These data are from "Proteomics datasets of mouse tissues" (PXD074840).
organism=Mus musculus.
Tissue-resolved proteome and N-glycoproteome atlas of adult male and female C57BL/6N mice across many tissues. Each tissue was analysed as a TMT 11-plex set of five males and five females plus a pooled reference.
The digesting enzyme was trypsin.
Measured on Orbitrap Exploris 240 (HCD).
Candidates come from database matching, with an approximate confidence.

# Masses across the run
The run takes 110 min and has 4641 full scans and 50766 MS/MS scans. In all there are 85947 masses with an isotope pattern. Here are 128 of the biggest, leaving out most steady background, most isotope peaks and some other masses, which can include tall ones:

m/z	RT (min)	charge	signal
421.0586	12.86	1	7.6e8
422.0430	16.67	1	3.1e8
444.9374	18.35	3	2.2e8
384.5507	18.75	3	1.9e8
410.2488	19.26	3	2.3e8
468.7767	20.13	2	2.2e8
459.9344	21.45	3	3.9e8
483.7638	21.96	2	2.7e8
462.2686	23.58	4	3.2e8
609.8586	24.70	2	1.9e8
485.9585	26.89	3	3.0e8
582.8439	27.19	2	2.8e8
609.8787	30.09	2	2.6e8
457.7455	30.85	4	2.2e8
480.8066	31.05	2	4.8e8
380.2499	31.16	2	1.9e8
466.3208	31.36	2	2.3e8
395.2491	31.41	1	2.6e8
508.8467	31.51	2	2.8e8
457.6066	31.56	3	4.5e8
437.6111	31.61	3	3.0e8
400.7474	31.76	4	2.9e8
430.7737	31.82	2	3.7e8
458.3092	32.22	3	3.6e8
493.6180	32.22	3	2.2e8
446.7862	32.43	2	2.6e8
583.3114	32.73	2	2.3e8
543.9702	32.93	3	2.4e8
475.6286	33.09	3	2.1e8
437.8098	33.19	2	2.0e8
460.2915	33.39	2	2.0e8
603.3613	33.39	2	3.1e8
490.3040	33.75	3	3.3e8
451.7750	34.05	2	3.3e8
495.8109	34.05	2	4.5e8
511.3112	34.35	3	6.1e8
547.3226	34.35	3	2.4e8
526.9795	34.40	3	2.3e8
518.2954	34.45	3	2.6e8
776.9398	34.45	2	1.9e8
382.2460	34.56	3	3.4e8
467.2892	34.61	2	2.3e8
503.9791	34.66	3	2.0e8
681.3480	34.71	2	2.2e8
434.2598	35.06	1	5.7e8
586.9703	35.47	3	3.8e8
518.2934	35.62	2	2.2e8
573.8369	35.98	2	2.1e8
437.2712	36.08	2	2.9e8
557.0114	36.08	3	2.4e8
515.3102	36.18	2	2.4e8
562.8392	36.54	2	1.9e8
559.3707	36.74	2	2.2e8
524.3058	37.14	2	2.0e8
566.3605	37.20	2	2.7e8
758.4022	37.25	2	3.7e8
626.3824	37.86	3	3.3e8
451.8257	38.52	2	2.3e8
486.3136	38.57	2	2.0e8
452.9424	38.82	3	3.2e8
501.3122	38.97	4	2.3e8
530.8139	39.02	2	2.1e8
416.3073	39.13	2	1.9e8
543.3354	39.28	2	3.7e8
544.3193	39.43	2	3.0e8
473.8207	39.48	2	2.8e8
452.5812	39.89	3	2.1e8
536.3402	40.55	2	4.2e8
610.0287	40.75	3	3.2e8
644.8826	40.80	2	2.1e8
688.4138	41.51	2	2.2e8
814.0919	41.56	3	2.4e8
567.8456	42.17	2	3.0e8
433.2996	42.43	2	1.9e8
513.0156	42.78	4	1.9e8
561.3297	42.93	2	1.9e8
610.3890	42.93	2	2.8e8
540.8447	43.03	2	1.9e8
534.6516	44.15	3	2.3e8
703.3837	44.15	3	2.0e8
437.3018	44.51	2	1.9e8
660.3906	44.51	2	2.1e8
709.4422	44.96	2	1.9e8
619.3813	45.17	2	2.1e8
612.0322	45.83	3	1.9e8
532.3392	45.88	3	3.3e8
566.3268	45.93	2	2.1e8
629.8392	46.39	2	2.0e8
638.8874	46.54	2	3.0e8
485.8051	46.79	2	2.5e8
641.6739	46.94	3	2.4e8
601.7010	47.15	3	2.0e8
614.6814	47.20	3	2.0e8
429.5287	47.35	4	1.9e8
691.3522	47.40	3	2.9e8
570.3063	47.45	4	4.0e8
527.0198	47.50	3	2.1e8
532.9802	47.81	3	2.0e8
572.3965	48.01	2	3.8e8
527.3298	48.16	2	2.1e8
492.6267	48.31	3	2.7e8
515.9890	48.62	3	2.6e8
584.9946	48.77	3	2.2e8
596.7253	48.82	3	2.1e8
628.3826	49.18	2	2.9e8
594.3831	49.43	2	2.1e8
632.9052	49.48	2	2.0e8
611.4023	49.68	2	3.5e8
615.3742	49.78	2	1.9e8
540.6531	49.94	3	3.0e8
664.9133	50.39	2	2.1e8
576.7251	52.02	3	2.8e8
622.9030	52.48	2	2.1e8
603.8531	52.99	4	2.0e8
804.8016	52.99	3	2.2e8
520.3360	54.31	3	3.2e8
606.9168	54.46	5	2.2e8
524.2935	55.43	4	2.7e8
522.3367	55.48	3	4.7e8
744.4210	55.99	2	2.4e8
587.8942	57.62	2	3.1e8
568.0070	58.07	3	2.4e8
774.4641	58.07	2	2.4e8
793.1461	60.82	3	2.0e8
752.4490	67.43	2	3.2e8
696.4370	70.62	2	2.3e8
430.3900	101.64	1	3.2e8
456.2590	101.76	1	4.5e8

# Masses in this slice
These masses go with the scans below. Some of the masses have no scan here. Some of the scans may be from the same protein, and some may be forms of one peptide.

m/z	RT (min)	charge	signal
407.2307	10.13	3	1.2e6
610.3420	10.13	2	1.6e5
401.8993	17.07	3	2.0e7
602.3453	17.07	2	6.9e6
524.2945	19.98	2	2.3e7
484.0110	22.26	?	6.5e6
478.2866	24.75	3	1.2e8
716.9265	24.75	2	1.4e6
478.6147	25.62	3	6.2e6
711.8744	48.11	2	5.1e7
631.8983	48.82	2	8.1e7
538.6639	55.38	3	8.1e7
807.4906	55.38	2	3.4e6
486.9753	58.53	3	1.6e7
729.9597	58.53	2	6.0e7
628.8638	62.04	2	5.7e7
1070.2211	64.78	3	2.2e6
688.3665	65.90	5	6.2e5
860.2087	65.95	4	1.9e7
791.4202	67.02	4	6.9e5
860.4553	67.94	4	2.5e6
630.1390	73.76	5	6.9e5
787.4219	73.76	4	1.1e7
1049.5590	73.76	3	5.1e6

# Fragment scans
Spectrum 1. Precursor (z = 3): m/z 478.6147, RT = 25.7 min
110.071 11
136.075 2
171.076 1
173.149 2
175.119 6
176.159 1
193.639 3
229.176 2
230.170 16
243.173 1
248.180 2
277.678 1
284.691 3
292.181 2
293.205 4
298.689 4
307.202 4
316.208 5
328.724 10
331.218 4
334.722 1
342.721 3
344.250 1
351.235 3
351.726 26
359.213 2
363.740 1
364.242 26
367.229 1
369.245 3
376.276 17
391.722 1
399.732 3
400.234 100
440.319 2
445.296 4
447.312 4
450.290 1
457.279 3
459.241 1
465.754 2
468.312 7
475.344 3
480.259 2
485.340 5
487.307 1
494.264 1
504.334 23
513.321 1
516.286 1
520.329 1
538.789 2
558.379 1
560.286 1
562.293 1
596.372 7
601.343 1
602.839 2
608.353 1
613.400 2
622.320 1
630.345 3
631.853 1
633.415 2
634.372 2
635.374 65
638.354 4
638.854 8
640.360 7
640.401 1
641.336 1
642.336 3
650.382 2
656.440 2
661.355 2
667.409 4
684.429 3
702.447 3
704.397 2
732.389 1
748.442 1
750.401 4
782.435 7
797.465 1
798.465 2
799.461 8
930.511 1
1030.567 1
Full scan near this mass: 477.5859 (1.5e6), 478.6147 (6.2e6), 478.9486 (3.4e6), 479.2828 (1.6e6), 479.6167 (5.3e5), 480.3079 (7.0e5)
Fragment matches: b5^2 at 400.23, y4 at 635.37, y3 at 504.33, y1 at 376.28, cleaved tag at 230.17, b5 at 799.46, b2-NH3 at 468.31, b5-NH3 at 782.44, b3-NH3 at 596.37, b2 at 485.34, b3-NH3^2 at 298.69, b3^2 at 307.20, y2 at 447.31, y5 at 750.40, b4-NH3 at 667.41, b4 at 684.43, b1^2 at 193.64, b4^2 at 342.72, b3 at 613.40, b6^2 at 465.75, a4 at 656.44, b5-NH3^2 at 391.72, y3-NH3 at 487.31, b2^2 at 243.17, b7^2 at 494.26, b6 at 930.51
Candidates:
* (+229.16)-RVQAN(+0.98)MGAK(+229.16) (very high, 99%)

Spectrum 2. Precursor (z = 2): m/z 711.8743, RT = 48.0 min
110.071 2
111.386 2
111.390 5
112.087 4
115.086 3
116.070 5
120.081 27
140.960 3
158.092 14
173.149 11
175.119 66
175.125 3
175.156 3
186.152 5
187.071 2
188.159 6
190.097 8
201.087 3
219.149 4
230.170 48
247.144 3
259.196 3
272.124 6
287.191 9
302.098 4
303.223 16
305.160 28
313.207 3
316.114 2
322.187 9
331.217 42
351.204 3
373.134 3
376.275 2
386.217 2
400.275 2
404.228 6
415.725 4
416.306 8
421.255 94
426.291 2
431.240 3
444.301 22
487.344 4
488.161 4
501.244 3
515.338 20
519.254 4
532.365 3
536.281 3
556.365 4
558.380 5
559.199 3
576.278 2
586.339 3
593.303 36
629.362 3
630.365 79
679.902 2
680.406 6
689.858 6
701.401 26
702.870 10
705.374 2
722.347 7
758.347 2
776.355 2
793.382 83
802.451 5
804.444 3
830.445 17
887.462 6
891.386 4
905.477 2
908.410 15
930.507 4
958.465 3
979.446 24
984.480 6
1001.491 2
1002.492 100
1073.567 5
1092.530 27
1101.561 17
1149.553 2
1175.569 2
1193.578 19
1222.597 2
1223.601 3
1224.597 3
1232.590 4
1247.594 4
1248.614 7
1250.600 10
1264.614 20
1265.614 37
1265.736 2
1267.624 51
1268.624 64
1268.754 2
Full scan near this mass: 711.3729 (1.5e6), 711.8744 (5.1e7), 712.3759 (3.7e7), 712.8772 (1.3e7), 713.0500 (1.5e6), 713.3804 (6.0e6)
Fragment matches: b8 at 1002.49, y3 at 421.26, y7 at 793.38, b4 at 630.37, y1 at 175.12, cleaved tag at 230.17, b1 at 331.22, y5 at 593.30, y2-NH3 at 305.16, y10 at 1092.53, F immonium at 120.08, b5 at 701.40, y9 at 979.45, b2 at 444.30, b3 at 515.34, b6 at 830.45, b9 at 1101.56, a1 at 303.22, y8 at 908.41, y1-NH3 at 158.09, parent-H2O^2 at 702.87, y2 at 322.19, a2 at 416.31, y6 at 722.35, b7 at 887.46, y3-NH3 at 404.23, b8-H2O at 984.48, int GDV at 272.12, a6 at 802.45, a9 at 1073.57, int VF-CO at 219.15, R-NH3 immonium at 112.09, int EGD at 302.10, y8-NH3 at 891.39, a3 at 487.34, y4-NH3 at 519.25, int AE at 201.09, int DAEG at 373.13, y4 at 536.28, int VF at 247.14, y7-NH3 at 776.36, int DAE at 316.11, y5-NH3 at 576.28, b2-H2O at 426.29, int AD at 187.07
Candidates:
* (+229.16)-TLADAEGDVFR (very high, 99%)

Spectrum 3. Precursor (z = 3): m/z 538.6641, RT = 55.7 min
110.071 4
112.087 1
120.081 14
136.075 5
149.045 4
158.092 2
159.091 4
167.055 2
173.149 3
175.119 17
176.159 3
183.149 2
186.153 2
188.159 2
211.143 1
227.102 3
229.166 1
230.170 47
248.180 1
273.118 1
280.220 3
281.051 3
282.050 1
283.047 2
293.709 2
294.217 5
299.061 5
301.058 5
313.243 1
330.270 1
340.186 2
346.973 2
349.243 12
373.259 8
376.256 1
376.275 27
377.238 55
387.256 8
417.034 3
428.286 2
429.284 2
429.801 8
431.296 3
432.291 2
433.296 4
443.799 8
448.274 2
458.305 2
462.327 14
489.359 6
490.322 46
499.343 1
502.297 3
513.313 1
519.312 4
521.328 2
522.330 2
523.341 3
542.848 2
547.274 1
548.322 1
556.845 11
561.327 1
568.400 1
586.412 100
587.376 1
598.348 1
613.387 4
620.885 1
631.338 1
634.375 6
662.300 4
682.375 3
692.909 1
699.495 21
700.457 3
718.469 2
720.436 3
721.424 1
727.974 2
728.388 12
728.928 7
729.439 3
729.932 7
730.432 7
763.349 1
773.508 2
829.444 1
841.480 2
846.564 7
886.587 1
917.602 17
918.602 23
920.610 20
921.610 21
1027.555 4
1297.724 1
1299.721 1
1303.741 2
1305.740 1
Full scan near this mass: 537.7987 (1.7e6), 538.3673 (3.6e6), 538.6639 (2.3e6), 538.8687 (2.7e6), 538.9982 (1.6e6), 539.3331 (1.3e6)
Fragment matches: cleaved tag at 230.17, y1 at 175.12, y6 at 728.39, b5^2 at 556.85, b2^2 at 387.26, b3^2 at 443.80, b1^2 at 294.22, b6^2 at 613.39, W immonium at 159.09, y8 at 1027.56, b8^2 at 720.44, y4 at 502.30, y1-NH3 at 158.09, y7 at 841.48, b2 at 773.51, R-NH3 immonium at 112.09, y2-NH3 at 273.12, b3 at 886.59, y5 at 631.34
Candidates:
* (+229.16)-K(+229.16)WLPELVDR (high, 90%)

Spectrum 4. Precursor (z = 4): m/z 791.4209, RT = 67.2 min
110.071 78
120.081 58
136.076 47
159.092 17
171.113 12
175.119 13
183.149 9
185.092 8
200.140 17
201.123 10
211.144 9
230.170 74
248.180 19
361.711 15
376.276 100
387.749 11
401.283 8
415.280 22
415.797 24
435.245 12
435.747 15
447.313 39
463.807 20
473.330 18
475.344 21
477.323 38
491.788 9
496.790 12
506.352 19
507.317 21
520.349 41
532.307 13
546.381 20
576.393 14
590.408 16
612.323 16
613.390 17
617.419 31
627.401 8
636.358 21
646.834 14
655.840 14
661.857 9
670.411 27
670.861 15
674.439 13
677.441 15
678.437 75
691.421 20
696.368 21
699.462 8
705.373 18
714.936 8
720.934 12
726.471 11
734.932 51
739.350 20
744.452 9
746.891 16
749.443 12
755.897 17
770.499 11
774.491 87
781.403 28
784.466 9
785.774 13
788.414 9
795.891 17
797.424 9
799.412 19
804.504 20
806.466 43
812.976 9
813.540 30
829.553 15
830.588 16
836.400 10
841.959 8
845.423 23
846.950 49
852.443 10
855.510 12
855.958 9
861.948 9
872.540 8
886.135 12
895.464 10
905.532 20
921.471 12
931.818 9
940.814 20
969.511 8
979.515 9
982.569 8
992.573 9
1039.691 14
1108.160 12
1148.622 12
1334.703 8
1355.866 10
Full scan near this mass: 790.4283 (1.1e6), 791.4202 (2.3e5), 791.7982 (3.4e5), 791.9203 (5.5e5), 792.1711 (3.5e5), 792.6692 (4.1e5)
Fragment matches: y1 at 376.28, y5 at 774.49, H immonium at 110.07, cleaved tag at 230.17, b14-H2O^2 at 846.95, y2 at 477.32, b11-H2O^2 at 696.37, y6 at 905.53, b13^2 at 799.41, b11^2 at 705.37, b12^2 at 755.90, y3 at 590.41, b12-H2O^2 at 746.89, b9^2 at 612.32, y4 at 677.44, b10^2 at 655.84, b10-H2O^2 at 646.83, b8^2 at 532.31, b6 at 855.51, b7^2 at 496.79, b5 at 726.47, y5^2 at 387.75, b14^2 at 855.96, b7 at 992.57, b4 at 627.40
Candidates:
* (+229.16)-GLQVVEHAC(+57.02)SVTSLM(+15.99)LGETMPSITK(+229.16) (moderate, 70%)
* (+229.16)-GLQVVEHAC(+57.02)SVTSLMLGETM(+15.99)PSITK(+229.16) (very low, 25%)

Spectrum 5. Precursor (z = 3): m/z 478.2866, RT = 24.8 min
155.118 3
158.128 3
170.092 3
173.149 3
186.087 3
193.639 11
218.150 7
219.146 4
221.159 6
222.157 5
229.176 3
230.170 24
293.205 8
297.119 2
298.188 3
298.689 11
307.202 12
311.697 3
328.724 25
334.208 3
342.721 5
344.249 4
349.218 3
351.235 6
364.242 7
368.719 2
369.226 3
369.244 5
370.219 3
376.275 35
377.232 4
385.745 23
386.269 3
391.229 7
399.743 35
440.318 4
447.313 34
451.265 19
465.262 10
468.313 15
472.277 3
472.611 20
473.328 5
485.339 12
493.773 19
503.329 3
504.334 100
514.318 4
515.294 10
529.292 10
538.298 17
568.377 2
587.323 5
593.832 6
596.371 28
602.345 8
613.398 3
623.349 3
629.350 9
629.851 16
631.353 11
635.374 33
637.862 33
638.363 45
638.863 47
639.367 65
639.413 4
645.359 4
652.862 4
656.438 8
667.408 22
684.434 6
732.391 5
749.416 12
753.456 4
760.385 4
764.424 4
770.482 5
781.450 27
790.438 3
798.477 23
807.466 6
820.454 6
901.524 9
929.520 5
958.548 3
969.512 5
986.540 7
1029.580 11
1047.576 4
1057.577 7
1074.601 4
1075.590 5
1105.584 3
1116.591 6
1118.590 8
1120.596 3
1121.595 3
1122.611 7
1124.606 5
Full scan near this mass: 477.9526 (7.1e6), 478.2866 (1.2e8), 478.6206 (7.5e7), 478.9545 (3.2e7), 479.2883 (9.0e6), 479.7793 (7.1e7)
Against scan 1, this peptide measures about 0.98 Da lighter. Shared peaks include scan 1's b3, b3^2, b4, b4^2, y1, y2, y3 and y4. Shifted by that mass, divided by the ion's charge: scan 1's b5 to 798.48, b5^2 to 399.74, b6 to 929.52, b6^2 to 465.26, b7^2 to 493.77.
Fragment matches: y3 at 504.33, b5^2 at 399.74, y1 at 376.28, y2 at 447.31, y4 at 635.37, b3-NH3 at 596.37, b5-NH3 at 781.45, cleaved tag at 230.17, b5 at 798.48, b4-NH3 at 667.41, parent-NH3^3 at 472.61, b7^2 at 493.77, b2-NH3 at 468.31, b2 at 485.34, b3^2 at 307.20, y5 at 749.42, b1^2 at 193.64, a8 at 1029.58, b3-NH3^2 at 298.69, b6^2 at 465.26, b8^2 at 529.29, a6 at 901.52, a4 at 656.44, b7 at 986.54, b5-NH3^2 at 391.23, b8 at 1057.58, y6 at 820.45, b4 at 684.43, a5 at 770.48, y5-NH3 at 732.39, b4^2 at 342.72, b6 at 929.52, b7-NH3 at 969.51, y8 at 1047.58, int AN at 186.09, b3 at 613.40, a7 at 958.55, b4-NH3^2 at 334.21, b1 at 386.27
Candidates:
* (+229.16)-RVQANMGAK(+229.16) (very high, 99%)

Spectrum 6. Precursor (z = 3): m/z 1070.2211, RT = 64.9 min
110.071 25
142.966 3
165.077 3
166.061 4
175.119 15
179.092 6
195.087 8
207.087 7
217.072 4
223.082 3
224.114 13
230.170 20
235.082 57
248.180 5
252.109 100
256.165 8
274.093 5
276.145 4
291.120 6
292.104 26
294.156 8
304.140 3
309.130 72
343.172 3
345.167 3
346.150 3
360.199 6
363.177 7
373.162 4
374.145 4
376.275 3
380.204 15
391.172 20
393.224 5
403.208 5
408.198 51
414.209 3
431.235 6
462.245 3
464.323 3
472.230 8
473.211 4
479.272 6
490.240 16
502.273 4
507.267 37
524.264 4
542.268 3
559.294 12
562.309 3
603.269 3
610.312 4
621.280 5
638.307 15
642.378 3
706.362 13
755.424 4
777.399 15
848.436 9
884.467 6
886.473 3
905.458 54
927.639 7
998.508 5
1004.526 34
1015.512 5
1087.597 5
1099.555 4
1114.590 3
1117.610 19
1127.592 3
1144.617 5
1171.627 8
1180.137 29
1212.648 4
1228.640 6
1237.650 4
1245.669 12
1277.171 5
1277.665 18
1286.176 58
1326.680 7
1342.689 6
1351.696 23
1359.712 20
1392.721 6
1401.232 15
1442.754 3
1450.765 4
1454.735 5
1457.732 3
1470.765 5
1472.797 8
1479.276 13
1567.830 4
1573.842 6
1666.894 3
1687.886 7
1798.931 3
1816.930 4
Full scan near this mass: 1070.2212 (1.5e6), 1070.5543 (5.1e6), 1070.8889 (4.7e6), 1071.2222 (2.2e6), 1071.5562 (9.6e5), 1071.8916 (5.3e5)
Fragment matches: b2 at 252.11, b3 at 309.13, y23^2 at 1286.18, b2-NH3 at 235.08, y10 at 905.46, b4 at 408.20, b5 at 507.27, y11 at 1004.53, y21^2 at 1180.14, b3-NH3 at 292.10, H immonium at 110.07, y24^2 at 1351.70, cleaved tag at 230.17, y14 at 1359.71, b4-NH3 at 391.17, y12 at 1117.61, y23-NH3^2 at 1277.67, b5-NH3 at 490.24, y1 at 175.12, y8 at 777.40, y25^2 at 1401.23, b6 at 638.31, a4 at 380.20, y7 at 706.36, a2 at 224.11, y27^2 at 1479.28, y13 at 1245.67, y6 at 559.29, y9 at 848.44, y15 at 1472.80, int HG at 195.09, int GVV at 256.17, y21-NH3^2 at 1171.63, int HGV at 294.16, y17 at 1687.89, y4 at 431.24, int PDANK(+229.16)E at 884.47, y16 at 1573.84, y3 at 360.20, y14-NH3 at 1342.69, a5 at 479.27, y13-NH3 at 1228.64, b11 at 1392.72, b3-H2O at 291.12, y27-NH3^2 at 1470.77, int HGVV at 393.22, y19^2 at 1087.60, y20^2 at 1144.62, y23-H2O^2 at 1277.17, b6-NH3 at 621.28, y26^2 at 1450.77, int PDANK(+229.16) at 755.42, y5 at 502.27, y18 at 1816.93, y22^2 at 1237.65, a6 at 610.31, y6-NH3 at 542.27, y3-NH3 at 343.17, y4-NH3 at 414.21, y18-H2O at 1798.93
Candidates:
* NHGVVMPDANK(+229.16)ENTLNQLVGAAFGAAGQR (very high, 99%)

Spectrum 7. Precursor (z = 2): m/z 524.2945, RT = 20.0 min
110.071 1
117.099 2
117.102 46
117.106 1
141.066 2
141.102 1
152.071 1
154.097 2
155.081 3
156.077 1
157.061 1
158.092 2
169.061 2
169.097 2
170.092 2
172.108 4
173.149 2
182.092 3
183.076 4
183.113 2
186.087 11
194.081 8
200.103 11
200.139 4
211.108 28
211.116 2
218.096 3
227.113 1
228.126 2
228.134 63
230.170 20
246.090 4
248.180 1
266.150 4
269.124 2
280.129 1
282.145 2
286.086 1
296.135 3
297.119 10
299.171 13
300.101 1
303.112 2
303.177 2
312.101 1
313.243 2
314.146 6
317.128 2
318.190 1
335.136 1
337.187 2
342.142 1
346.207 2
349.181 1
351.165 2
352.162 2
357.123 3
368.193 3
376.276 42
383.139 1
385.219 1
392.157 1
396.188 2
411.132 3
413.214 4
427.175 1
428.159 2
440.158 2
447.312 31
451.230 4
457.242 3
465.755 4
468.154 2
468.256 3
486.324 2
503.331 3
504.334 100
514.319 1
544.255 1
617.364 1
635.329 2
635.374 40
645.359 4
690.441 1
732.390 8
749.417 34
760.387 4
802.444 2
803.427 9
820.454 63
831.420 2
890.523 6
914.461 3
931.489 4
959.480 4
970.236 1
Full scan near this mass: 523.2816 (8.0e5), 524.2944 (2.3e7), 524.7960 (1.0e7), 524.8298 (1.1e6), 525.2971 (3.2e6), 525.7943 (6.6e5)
Relative to scan 5, this peptide measures about 385.26 Da lighter. Shared peaks include that scan's y1, y2, y3, y4, y5 and y6. Shifted by that mass: scan 5's b3 to 228.13 (b2 here), b4 to 299.17 (b3 here), b5 to 413.21 (b4 here), b6 to 544.26 (b5 here).
Fragment matches: y3 at 504.33, y6 at 820.45, b2 at 228.13, y1 at 376.28, y4 at 635.37, y5 at 749.42, y2 at 447.31, b2-NH3 at 211.11, cleaved tag at 230.17, b3 at 299.17, int AN at 186.09, int QA at 200.10, y6-NH3 at 803.43, y5-NH3 at 732.39, int QAN at 314.15, y7-NH3 at 931.49, a2 at 200.14, b4 at 413.21, int QA-CO at 172.11, int NM at 246.09, int NM-CO at 218.10, b4-NH3 at 396.19, int ANM at 317.13, b3-NH3 at 282.15, int AN-CO at 158.09, y3-H2O at 486.32, int NMG at 303.11, b5 at 544.26, y4^2 at 318.19, a4 at 385.22, y4-H2O at 617.36
Candidates:
* VQANMGAK(+229.16) (very high, 99%)

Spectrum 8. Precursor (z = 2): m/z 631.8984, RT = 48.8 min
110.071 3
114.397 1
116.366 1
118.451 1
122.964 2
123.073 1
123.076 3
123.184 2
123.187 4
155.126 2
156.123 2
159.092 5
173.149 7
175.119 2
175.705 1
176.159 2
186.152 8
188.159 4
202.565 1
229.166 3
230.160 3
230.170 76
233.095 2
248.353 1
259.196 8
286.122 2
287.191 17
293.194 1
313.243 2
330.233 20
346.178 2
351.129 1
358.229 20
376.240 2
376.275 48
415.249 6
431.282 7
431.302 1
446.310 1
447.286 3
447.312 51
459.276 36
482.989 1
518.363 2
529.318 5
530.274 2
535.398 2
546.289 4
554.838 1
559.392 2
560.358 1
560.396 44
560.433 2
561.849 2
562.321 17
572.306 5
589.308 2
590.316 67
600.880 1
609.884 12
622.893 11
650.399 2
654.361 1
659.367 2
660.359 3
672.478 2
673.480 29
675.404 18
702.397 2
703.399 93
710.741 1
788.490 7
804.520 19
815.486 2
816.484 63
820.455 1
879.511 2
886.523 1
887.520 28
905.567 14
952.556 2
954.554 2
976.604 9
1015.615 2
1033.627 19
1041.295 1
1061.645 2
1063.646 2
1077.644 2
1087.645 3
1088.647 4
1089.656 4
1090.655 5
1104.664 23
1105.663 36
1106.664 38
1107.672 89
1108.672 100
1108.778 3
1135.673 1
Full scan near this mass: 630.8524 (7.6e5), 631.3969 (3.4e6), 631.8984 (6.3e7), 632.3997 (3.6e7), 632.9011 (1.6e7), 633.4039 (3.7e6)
Fragment matches: b5 at 703.40, cleaved tag at 230.17, b4 at 590.32, b6 at 816.48, y2 at 447.31, y1 at 376.28, y3 at 560.40, b3 at 459.28, y4 at 673.48, b7 at 887.52, b2 at 358.23, a2 at 330.23, y5 at 804.52, a5 at 675.40, a4 at 562.32, b1 at 287.19, y6 at 905.57, parent-H2O^2 at 622.89, y7 at 976.60, a1 at 259.20, a6 at 788.49, a3 at 431.28, b4-H2O at 572.31, int TML at 346.18, int TM at 233.10
Candidates:
* (+229.16)-GATMLLAK(+229.16) (very high, 99%)

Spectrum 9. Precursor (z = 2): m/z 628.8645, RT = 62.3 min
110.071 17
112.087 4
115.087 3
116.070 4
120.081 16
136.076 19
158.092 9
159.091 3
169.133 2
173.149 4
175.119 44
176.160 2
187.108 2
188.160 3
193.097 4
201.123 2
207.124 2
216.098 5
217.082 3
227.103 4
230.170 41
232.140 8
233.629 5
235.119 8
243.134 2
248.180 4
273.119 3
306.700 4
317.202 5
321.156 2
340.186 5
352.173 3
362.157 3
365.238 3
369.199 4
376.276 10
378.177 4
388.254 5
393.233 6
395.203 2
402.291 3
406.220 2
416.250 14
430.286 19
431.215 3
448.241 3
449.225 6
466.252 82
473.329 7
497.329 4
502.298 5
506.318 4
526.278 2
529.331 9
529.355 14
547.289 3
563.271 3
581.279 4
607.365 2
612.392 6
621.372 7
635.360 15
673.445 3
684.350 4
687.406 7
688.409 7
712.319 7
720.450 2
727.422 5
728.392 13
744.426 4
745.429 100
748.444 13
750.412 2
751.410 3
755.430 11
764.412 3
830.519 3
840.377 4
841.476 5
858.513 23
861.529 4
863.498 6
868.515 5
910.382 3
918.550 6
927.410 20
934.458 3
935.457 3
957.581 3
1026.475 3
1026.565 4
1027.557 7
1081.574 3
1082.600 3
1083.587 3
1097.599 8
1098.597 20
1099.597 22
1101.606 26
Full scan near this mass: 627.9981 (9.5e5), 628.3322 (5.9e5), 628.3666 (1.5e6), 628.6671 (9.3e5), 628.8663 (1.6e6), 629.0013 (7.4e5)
Against scan 3, this peptide measures about 357.26 Da lighter. The peaks in common include that scan's y1, y4, y6 and y7. Shifted by that mass: scan 3's b2 to 416.25 (b1 here), b3 to 529.33 (b2 here).
Fragment matches: y1 at 175.12, cleaved tag at 230.17, b1 at 416.25, y6 at 728.39, b4 at 755.43, b2 at 529.33, y1-NH3 at 158.09, b5 at 868.52, y7 at 841.48, y4 at 502.30, a1 at 388.25, R-NH3 immonium at 112.09, y2-NH3 at 273.12, b7 at 1082.60, W immonium at 159.09
Candidates:
* (+229.16)-WLPELVDR (moderate, 80%)
* (+229.16)-YLELLGYR at M+1 (very low, 5%)
* other (very low, 15%)
Probably mixed in: (+229.16)-SIVTDLVSQMDPHGR (3+, m/z 628.67): y2 at 232.14, y3 at 369.20, b2 at 430.29, y4 at 466.25, b3 at 529.36, y5 at 581.28, y6 at 712.32, b5 at 745.43, y7 at 840.38, b6 at 858.51, y8 at 927.41, b7 at 957.58, y9 at 1026.48

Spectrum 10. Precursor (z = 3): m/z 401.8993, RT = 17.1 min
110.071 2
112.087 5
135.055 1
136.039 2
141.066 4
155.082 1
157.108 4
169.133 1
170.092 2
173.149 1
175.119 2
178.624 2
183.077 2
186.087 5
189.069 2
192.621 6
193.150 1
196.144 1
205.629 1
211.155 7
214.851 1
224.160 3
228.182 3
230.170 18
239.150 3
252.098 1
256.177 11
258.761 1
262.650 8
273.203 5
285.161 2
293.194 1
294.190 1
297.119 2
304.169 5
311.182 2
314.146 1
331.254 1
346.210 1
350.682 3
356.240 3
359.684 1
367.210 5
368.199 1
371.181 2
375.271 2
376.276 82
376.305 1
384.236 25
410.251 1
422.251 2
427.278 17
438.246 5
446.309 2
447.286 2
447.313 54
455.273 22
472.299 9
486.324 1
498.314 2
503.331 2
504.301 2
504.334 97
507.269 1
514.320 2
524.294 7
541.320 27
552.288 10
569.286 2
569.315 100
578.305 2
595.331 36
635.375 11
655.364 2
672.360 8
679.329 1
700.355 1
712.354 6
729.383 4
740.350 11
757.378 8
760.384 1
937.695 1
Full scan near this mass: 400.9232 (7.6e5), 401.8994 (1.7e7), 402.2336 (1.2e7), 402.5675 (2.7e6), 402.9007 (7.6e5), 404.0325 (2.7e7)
Relative to scan 5, the neutral mass is about 229.16 Da lighter. The peaks in common include that scan's y1, y2, y3 and y4. Moved by the same mass, divided by the ion's charge: that scan's b2 to 256.18, b3 to 384.24, b3^2 to 192.62, b4 to 455.27, b5 to 569.32.
Fragment matches: b5 at 569.32, y3 at 504.33, y1 at 376.28, y2 at 447.31, a5 at 541.32, b3 at 384.24, b4 at 455.27, cleaved tag at 230.17, a4 at 427.28, b7-NH3 at 740.35, y4 at 635.38, b2 at 256.18, b5-NH3 at 552.29, b7 at 757.38, a6 at 672.36, y8^2 at 524.29, b3^2 at 192.62, int AN at 186.09, b4-NH3 at 438.25, R-NH3 immonium at 112.09, b3-NH3 at 367.21, a7 at 729.38, b2-NH3 at 239.15, a3 at 356.24, a2 at 228.18, y2^2 at 224.16, b6^2 at 350.68, b5^2 at 285.16, int MG at 189.07, b6 at 700.36, int QAN at 314.15, y3-H2O at 486.32
Candidates:
* RVQANMGAK(+229.16) (very high, 99%)

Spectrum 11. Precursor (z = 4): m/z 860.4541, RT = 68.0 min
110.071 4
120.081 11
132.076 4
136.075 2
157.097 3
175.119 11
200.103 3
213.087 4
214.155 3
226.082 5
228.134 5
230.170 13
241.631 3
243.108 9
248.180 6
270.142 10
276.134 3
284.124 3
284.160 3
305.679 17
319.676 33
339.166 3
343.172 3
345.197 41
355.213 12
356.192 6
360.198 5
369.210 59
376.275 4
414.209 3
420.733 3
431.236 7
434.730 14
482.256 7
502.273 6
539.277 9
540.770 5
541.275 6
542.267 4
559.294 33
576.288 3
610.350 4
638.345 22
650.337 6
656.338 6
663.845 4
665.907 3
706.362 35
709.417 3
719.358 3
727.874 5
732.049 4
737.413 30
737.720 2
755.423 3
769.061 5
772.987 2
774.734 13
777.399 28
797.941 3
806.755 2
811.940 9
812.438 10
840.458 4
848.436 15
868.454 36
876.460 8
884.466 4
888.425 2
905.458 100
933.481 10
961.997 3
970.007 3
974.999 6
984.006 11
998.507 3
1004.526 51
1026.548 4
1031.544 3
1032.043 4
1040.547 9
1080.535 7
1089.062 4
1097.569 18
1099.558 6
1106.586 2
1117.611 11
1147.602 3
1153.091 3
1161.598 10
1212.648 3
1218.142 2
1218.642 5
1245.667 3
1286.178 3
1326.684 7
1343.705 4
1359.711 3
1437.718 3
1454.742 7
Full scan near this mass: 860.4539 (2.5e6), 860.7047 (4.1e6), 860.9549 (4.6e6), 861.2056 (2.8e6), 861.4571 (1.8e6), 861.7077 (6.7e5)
Against scan 6, the neutral mass is about 230.15 Da heavier. The peaks in common include that scan's y8, y9, y10, y11, y12, y13, y14 and y23^2. Moved by the same mass: scan 6's b2 to 482.26, b3 to 539.28, b4 to 638.35, b5 to 737.41, b6 to 868.45.
Fragment matches: y10 at 905.46, b5^2 at 369.21, y11 at 1004.53, b1 at 345.20, b6 at 868.45, y7 at 706.36, b4^2 at 319.68, y6 at 559.29, b5 at 737.41, y8 at 777.40, b4 at 638.35, b16^2 at 1097.57, y9 at 848.44, b6^2 at 434.73, b17^3 at 774.73, cleaved tag at 230.17, b14^2 at 984.01, y1 at 175.12, y12 at 1117.61, F immonium at 120.08, b17^2 at 1161.60, b13^2 at 933.48, b11^2 isotope at 812.44, b3^2 at 270.14, b3 at 539.28, b15^2 at 1040.55, int NQ at 243.11, b11^2 at 811.94, b12^2 at 876.46, y4 at 431.24, b2 at 482.26, b8 at 1080.54, y5 at 502.27, b8^2 isotope at 541.28, b14^3 at 656.34, int LNQ at 356.19, b14-H2O^2 at 975.00, y3 at 360.20, int LN at 228.13, b8^2 at 540.77, b18^2 isotope at 1218.64, b16^3 at 732.05, H immonium at 110.07, b15-NH3^2 at 1032.04, a4 at 610.35, b16-NH3^2 at 1089.06, int PDANK(+229.16)E at 884.47, a6 at 840.46, int PD at 213.09, y6-NH3 at 542.27, y4-NH3 at 414.21, int AFG at 276.13, y3-NH3 at 343.17, y13 at 1245.67, y14 at 1359.71, y23^2 at 1286.18, b17-NH3^2 at 1153.09, int GV at 157.10, int PDA at 284.12, int GAA at 200.10, a5 at 709.42, b2^2 at 241.63, int PDANK(+229.16) at 755.42, b15-H2O^2 at 1031.54, b9^2 at 576.29, y10-NH3 at 888.43, b18^2 at 1218.14
Candidates:
* (+229.16)-N(+0.98)HGVVMPDANK(+229.16)ENTLNQLVGAAFGAAGQR (very high, 99%)

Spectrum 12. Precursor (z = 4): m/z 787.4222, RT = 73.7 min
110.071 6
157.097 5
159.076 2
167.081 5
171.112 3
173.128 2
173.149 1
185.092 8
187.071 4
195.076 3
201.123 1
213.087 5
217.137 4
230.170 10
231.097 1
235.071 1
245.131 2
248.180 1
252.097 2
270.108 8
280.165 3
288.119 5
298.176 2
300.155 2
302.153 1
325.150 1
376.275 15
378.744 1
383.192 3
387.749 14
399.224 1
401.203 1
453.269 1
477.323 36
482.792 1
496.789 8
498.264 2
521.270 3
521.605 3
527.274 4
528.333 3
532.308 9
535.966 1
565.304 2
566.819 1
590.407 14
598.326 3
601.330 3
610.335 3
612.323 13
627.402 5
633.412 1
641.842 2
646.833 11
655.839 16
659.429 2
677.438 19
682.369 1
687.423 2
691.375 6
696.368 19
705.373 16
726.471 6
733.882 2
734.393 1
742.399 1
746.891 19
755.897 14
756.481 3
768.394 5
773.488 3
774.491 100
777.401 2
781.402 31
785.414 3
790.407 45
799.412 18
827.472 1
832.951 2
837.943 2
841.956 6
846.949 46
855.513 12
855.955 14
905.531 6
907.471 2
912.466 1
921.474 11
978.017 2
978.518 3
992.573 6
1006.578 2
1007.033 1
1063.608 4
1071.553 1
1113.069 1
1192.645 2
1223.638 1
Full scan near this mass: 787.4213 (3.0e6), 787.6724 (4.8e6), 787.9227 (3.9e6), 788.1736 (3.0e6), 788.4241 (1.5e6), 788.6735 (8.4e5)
Fragment matches: y5 at 774.49, b14-H2O^2 at 846.95, b13-H2O^2 at 790.41, y2 at 477.32, b11-H2O^2 at 696.37, y4 at 677.44, b12-H2O^2 at 746.89, b13^2 at 799.41, b10^2 at 655.84, b11^2 at 705.37, y1 at 376.28, y3 at 590.41, b14^2 at 855.96, y5^2 at 387.75, b12^2 at 755.90, b9^2 at 612.32, b6 at 855.51, b15^2 at 921.47, b10-H2O^2 at 646.83, cleaved tag at 230.17, b8^2 at 532.31, int GET-H2O at 270.11, int PS at 185.09, b7^2 at 496.79, b5 at 726.47, b7 at 992.57, y6 at 905.53, H immonium at 110.07, int PS-CO at 157.10, int GET at 288.12, int PS-H2O at 167.08, b4 at 627.40, int ET-H2O at 213.09, int GE at 187.07, b8 at 1063.61, int LM-CO at 217.14, y5-H2O at 756.48, b16^2 isotope at 978.52, int PSI-H2O at 280.17, b3 at 528.33, int LG at 171.11, int LGE at 300.16, int LM at 245.13, int GE-CO at 159.08, y7 at 1006.58, y4-H2O at 659.43, b16^2 at 978.02, y9 at 1192.65, int VT-CO at 173.13, int PSI at 298.18, y6^2 at 453.27, int VT at 201.12, int ET at 231.10, int MLG at 302.15, int LGET at 401.20, int PSIT at 399.22, b15-H2O^2 at 912.47, b9 at 1223.64, b19-NH3^2 at 1113.07, y5-H2O^2 at 378.74
Candidates:
* (+229.16)-GLQVVEHAC(+57.02)SVTSLMLGETMPSITK(+229.16) (very high, 99%)

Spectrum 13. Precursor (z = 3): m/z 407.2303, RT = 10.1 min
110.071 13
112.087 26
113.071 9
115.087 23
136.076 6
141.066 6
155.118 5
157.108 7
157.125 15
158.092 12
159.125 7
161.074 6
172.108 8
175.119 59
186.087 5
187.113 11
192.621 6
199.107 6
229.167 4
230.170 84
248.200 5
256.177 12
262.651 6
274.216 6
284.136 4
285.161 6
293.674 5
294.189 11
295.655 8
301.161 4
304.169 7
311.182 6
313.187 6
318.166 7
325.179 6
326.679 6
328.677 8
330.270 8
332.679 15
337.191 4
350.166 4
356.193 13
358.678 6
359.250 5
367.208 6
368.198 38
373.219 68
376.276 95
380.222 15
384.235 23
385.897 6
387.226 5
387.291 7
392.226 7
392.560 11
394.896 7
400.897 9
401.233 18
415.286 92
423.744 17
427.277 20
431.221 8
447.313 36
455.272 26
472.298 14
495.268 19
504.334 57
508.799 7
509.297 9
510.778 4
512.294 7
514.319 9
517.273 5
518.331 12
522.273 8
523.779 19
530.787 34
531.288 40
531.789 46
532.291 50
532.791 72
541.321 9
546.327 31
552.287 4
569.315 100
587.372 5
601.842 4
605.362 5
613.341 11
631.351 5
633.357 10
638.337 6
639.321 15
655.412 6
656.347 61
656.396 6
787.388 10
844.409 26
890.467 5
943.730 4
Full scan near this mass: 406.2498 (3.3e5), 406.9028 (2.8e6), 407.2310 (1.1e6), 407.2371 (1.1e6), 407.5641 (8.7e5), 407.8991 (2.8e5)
Compared with scan 10, the neutral mass is about 15.99 Da heavier. Shared peaks include scan 10's b3, b3^2, b4, b5, b5^2, y1, y2 and y3. Moved by the same mass, divided by the ion's charge: scan 10's b6^2 to 358.68, y8^2 to 532.29.
Fragment matches: b5 at 569.32, y1 at 376.28, cleaved tag at 230.17, y3 at 504.33, y8^2 at 532.29, y2 at 447.31, b4 at 455.27, R-NH3 immonium at 112.09, b8 at 844.41, b3 at 384.24, a4 at 427.28, y8-NH3^2 at 523.78, b2 at 256.18, y4-H2O at 633.36, a5 at 541.32, b3^2 at 192.62, b6^2 at 358.68, parent-CH4SO^3 at 385.90, b5^2 at 285.16, b3-NH3 at 367.21, y4-CH4SO at 587.37, y1-NH3 at 359.25, b5-NH3 at 552.29, b6-NH3^2 at 350.17
Candidates:
* RVQANM(+15.99)GAK(+229.16) (very high, 99%)

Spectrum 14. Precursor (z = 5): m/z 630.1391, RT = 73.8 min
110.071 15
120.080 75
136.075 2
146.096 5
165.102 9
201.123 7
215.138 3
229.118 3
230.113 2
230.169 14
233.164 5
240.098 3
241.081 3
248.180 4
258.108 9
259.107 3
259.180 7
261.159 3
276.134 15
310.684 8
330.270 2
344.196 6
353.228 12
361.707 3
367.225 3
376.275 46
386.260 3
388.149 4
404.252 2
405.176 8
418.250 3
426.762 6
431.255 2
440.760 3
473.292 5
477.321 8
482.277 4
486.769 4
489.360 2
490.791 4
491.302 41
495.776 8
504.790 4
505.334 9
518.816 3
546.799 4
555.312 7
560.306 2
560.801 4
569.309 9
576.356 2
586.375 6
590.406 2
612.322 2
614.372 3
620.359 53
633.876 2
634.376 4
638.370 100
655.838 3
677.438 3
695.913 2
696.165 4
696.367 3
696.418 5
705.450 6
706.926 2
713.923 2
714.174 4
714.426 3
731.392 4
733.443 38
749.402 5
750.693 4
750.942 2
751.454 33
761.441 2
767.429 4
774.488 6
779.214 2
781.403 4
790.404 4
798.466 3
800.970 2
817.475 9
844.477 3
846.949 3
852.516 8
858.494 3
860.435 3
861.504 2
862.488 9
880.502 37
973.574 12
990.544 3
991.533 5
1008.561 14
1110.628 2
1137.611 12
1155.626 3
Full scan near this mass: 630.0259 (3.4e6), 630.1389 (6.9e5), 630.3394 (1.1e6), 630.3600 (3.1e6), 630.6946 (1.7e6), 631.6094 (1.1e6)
The same neutral mass as scan 12, at another charge and at about the same time. Shared peaks include that scan's b9^2, b10^2, y1, y2, y3, y4 and y5.
Fragment matches: y1 at 376.28, H immonium at 110.07, cleaved tag at 230.17, y2 at 477.32, y5 at 774.49, b13-H2O^2 at 790.40, b14-H2O^2 at 846.95, b11-H2O^2 at 696.37, b10^2 at 655.84, y4 at 677.44, b9^2 at 612.32, y3 at 590.41
Candidates:
* (+229.16)-GLQVVEHAC(+57.02)SVTSLMLGETMPSITK(+229.16) (high, 90%)

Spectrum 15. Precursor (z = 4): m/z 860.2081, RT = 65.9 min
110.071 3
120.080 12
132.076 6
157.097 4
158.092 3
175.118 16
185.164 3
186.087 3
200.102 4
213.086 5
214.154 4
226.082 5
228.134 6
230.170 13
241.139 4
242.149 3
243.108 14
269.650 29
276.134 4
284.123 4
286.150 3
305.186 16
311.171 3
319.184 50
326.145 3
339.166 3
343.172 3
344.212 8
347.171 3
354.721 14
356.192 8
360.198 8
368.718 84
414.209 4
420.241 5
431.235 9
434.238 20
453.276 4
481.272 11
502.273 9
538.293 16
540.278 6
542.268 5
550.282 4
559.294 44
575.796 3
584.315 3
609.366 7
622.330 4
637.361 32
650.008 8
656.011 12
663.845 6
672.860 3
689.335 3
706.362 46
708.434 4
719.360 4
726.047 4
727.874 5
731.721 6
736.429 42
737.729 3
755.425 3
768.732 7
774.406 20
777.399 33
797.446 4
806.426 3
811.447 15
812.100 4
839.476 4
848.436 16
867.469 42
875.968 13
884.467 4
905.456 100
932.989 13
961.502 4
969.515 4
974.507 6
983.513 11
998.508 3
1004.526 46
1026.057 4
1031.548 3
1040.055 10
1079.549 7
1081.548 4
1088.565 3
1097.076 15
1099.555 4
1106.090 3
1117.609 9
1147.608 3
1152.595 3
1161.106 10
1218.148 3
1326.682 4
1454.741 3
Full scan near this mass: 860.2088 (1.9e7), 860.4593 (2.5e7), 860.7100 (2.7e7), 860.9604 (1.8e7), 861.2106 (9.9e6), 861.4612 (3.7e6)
Compared with scan 6, this peptide measures about 229.16 Da heavier. Shared peaks include scan 6's y5, y6, y7, y8, y9, y10, y11 and y12. Moved by the same mass: scan 6's b2 to 481.27, b3 to 538.29, b4 to 637.36, b5 to 736.43, b6 to 867.47.
Fragment matches: y10 at 905.46, b5^2 at 368.72, b4^2 at 319.18, y11 at 1004.53, y7 at 706.36, y6 at 559.29, b5 at 736.43, b6 at 867.47, y8 at 777.40, b4 at 637.36, b3^2 at 269.65, b6^2 at 434.24, b17^3 at 774.41, b3 at 538.29, y9 at 848.44, y1 at 175.12, b16^2 at 1097.08, b11^2 at 811.45, int NQ at 243.11, b13^2 at 932.99, b12^2 at 875.97, cleaved tag at 230.17, b14^3 at 656.01, F immonium at 120.08, b14^2 at 983.51, b2 at 481.27, b17^2 at 1161.11, b15^2 at 1040.06, y4 at 431.24, y5 at 502.27, y12 at 1117.61, b1 at 344.21, y3 at 360.20, int LNQ at 356.19, b8 at 1079.55, a4 at 609.37, int LN at 228.13, b16^3 at 731.72, b8^2 at 540.28, b14-H2O^2 at 974.51, int PD at 213.09, y6-NH3 at 542.27, int GV at 157.10, int GAA at 200.10, y4-NH3 at 414.21, a6 at 839.48, b18^3 at 812.10, int PDA at 284.12, int AFG at 276.13, b13^3 at 622.33, a5 at 708.43, b2^2 at 241.14, int PDANK(+229.16)E at 884.47, int QL-CO at 214.15, a2 at 453.28, b9^2 at 575.80, y3-NH3 at 343.17, y1-NH3 at 158.09, b12^3 at 584.32, int PDANK(+229.16) at 755.43, H immonium at 110.07, b15-NH3^2 at 1031.55, b28^3 at 1088.57, b17-NH3^2 at 1152.60, y7-NH3 at 689.34, int GAAF at 347.17, int AN at 186.09, int QL at 242.15, y2-NH3 at 286.15
Candidates:
* (+229.16)-NHGVVMPDANK(+229.16)ENTLNQLVGAAFGAAGQR (very high, 99%)

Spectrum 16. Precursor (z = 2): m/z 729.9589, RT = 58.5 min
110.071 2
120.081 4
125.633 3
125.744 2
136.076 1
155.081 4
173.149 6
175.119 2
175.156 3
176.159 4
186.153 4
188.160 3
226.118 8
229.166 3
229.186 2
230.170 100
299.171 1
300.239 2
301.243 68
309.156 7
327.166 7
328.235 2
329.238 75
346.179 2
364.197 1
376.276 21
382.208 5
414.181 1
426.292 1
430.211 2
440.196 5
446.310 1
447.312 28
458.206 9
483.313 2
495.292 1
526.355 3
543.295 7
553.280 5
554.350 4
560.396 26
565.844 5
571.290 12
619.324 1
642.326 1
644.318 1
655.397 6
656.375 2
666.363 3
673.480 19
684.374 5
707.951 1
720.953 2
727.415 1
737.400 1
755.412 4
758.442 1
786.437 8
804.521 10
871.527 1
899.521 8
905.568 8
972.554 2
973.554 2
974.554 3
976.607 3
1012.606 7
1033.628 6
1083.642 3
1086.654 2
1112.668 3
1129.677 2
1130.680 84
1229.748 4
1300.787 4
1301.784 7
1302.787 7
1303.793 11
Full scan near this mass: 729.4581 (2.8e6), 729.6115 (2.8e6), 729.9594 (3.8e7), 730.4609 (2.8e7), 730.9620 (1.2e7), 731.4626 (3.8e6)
Compared with scan 8, this peptide measures about 196.12 Da heavier. Recurring here: that scan's y1, y2, y3, y4, y5, y6 and y7. Moved by the same mass: that scan's b1 to 483.31 (b3 here), b2 to 554.35 (b4 here), b3 to 655.40 (b5 here), b4 to 786.44 (b6 here), b5 to 899.52 (b7 here).
Fragment matches: cleaved tag at 230.17, y9 at 1130.68, b1 at 329.24, a1 at 301.24, y2 at 447.31, y3 at 560.40, y1 at 376.28, y4 at 673.48, int PGATML at 571.29, y5 at 804.52, int PGATM at 458.21, y6 at 905.57, b7 at 899.52, int PGA at 226.12, b6 at 786.44, int PGAT at 327.17, b8 at 1012.61, y8 at 1033.63, b5 at 655.40, y9^2 at 565.84, b4 at 554.35, int PG at 155.08, y9-H2O at 1112.67, y7 at 976.61, b9 at 1083.64, a4 at 526.36, b3 at 483.31, parent-H2O^2 at 720.95, int TML at 346.18, a7 at 871.53, a6 at 758.44, b2 at 426.29
Candidates:
* (+229.16)-VPGATMLLAK(+229.16) (very high, 99%)

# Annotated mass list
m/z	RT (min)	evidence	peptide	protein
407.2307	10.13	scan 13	RVQANM(+15.99)GAK(+229.16)	Aldh6a1
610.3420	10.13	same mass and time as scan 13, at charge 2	RVQANM(+15.99)GAK(+229.16)	Aldh6a1
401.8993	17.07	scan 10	RVQANMGAK(+229.16)	Aldh6a1
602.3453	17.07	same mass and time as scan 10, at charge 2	RVQANMGAK(+229.16)	Aldh6a1
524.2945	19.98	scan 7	VQANMGAK(+229.16)	Aldh6a1
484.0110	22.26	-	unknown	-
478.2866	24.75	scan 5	(+229.16)-RVQANMGAK(+229.16)	Aldh6a1
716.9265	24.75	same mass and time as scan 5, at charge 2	(+229.16)-RVQANMGAK(+229.16)	Aldh6a1
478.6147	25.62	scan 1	(+229.16)-RVQAN(+0.98)MGAK(+229.16)	Aldh6a1
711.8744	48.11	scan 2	(+229.16)-TLADAEGDVFR	Aldh6a1
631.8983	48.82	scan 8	(+229.16)-GATMLLAK(+229.16)	Aldh6a1
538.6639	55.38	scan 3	(+229.16)-K(+229.16)WLPELVDR	Aldh6a1
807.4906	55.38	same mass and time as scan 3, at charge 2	(+229.16)-K(+229.16)WLPELVDR	Aldh6a1
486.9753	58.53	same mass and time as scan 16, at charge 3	(+229.16)-VPGATMLLAK(+229.16)	Aldh6a1
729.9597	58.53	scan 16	(+229.16)-VPGATMLLAK(+229.16)	Aldh6a1
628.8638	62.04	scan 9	(+229.16)-WLPELVDR (uncertain)	Aldh6a1, if the peptide is right
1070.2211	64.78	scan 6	NHGVVMPDANK(+229.16)ENTLNQLVGAAFGAAGQR	Aldh6a1
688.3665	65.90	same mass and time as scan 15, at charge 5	(+229.16)-NHGVVMPDANK(+229.16)ENTLNQLVGAAFGAAGQR	Aldh6a1
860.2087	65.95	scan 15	(+229.16)-NHGVVMPDANK(+229.16)ENTLNQLVGAAFGAAGQR	Aldh6a1
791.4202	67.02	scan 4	(+229.16)-GLQVVEHAC(+57.02)SVTSLM(+15.99)LGETMPSITK(+229.16) (site uncertain)	Aldh6a1
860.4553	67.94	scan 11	(+229.16)-N(+0.98)HGVVMPDANK(+229.16)ENTLNQLVGAAFGAAGQR	Aldh6a1
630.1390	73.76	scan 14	(+229.16)-GLQVVEHAC(+57.02)SVTSLMLGETMPSITK(+229.16)	Aldh6a1
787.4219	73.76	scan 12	(+229.16)-GLQVVEHAC(+57.02)SVTSLMLGETMPSITK(+229.16)	Aldh6a1
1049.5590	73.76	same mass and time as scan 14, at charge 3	(+229.16)-GLQVVEHAC(+57.02)SVTSLMLGETMPSITK(+229.16)	Aldh6a1

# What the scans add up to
- Scans 1, 2, 3, 4, 5, 6, 7, 8, 10, 11, 12, 13, 14, 15 and 16: 8 peptides of Methylmalonate-semialdehyde/malonate-semialdehyde dehydrogenase [acylating], mitochondrial (Aldh6a1, Q9EQ20). These scans cover residues 130-165, 214-223, 279-316 and 331-339 of its 535 residues. Scan 9 may belong here too.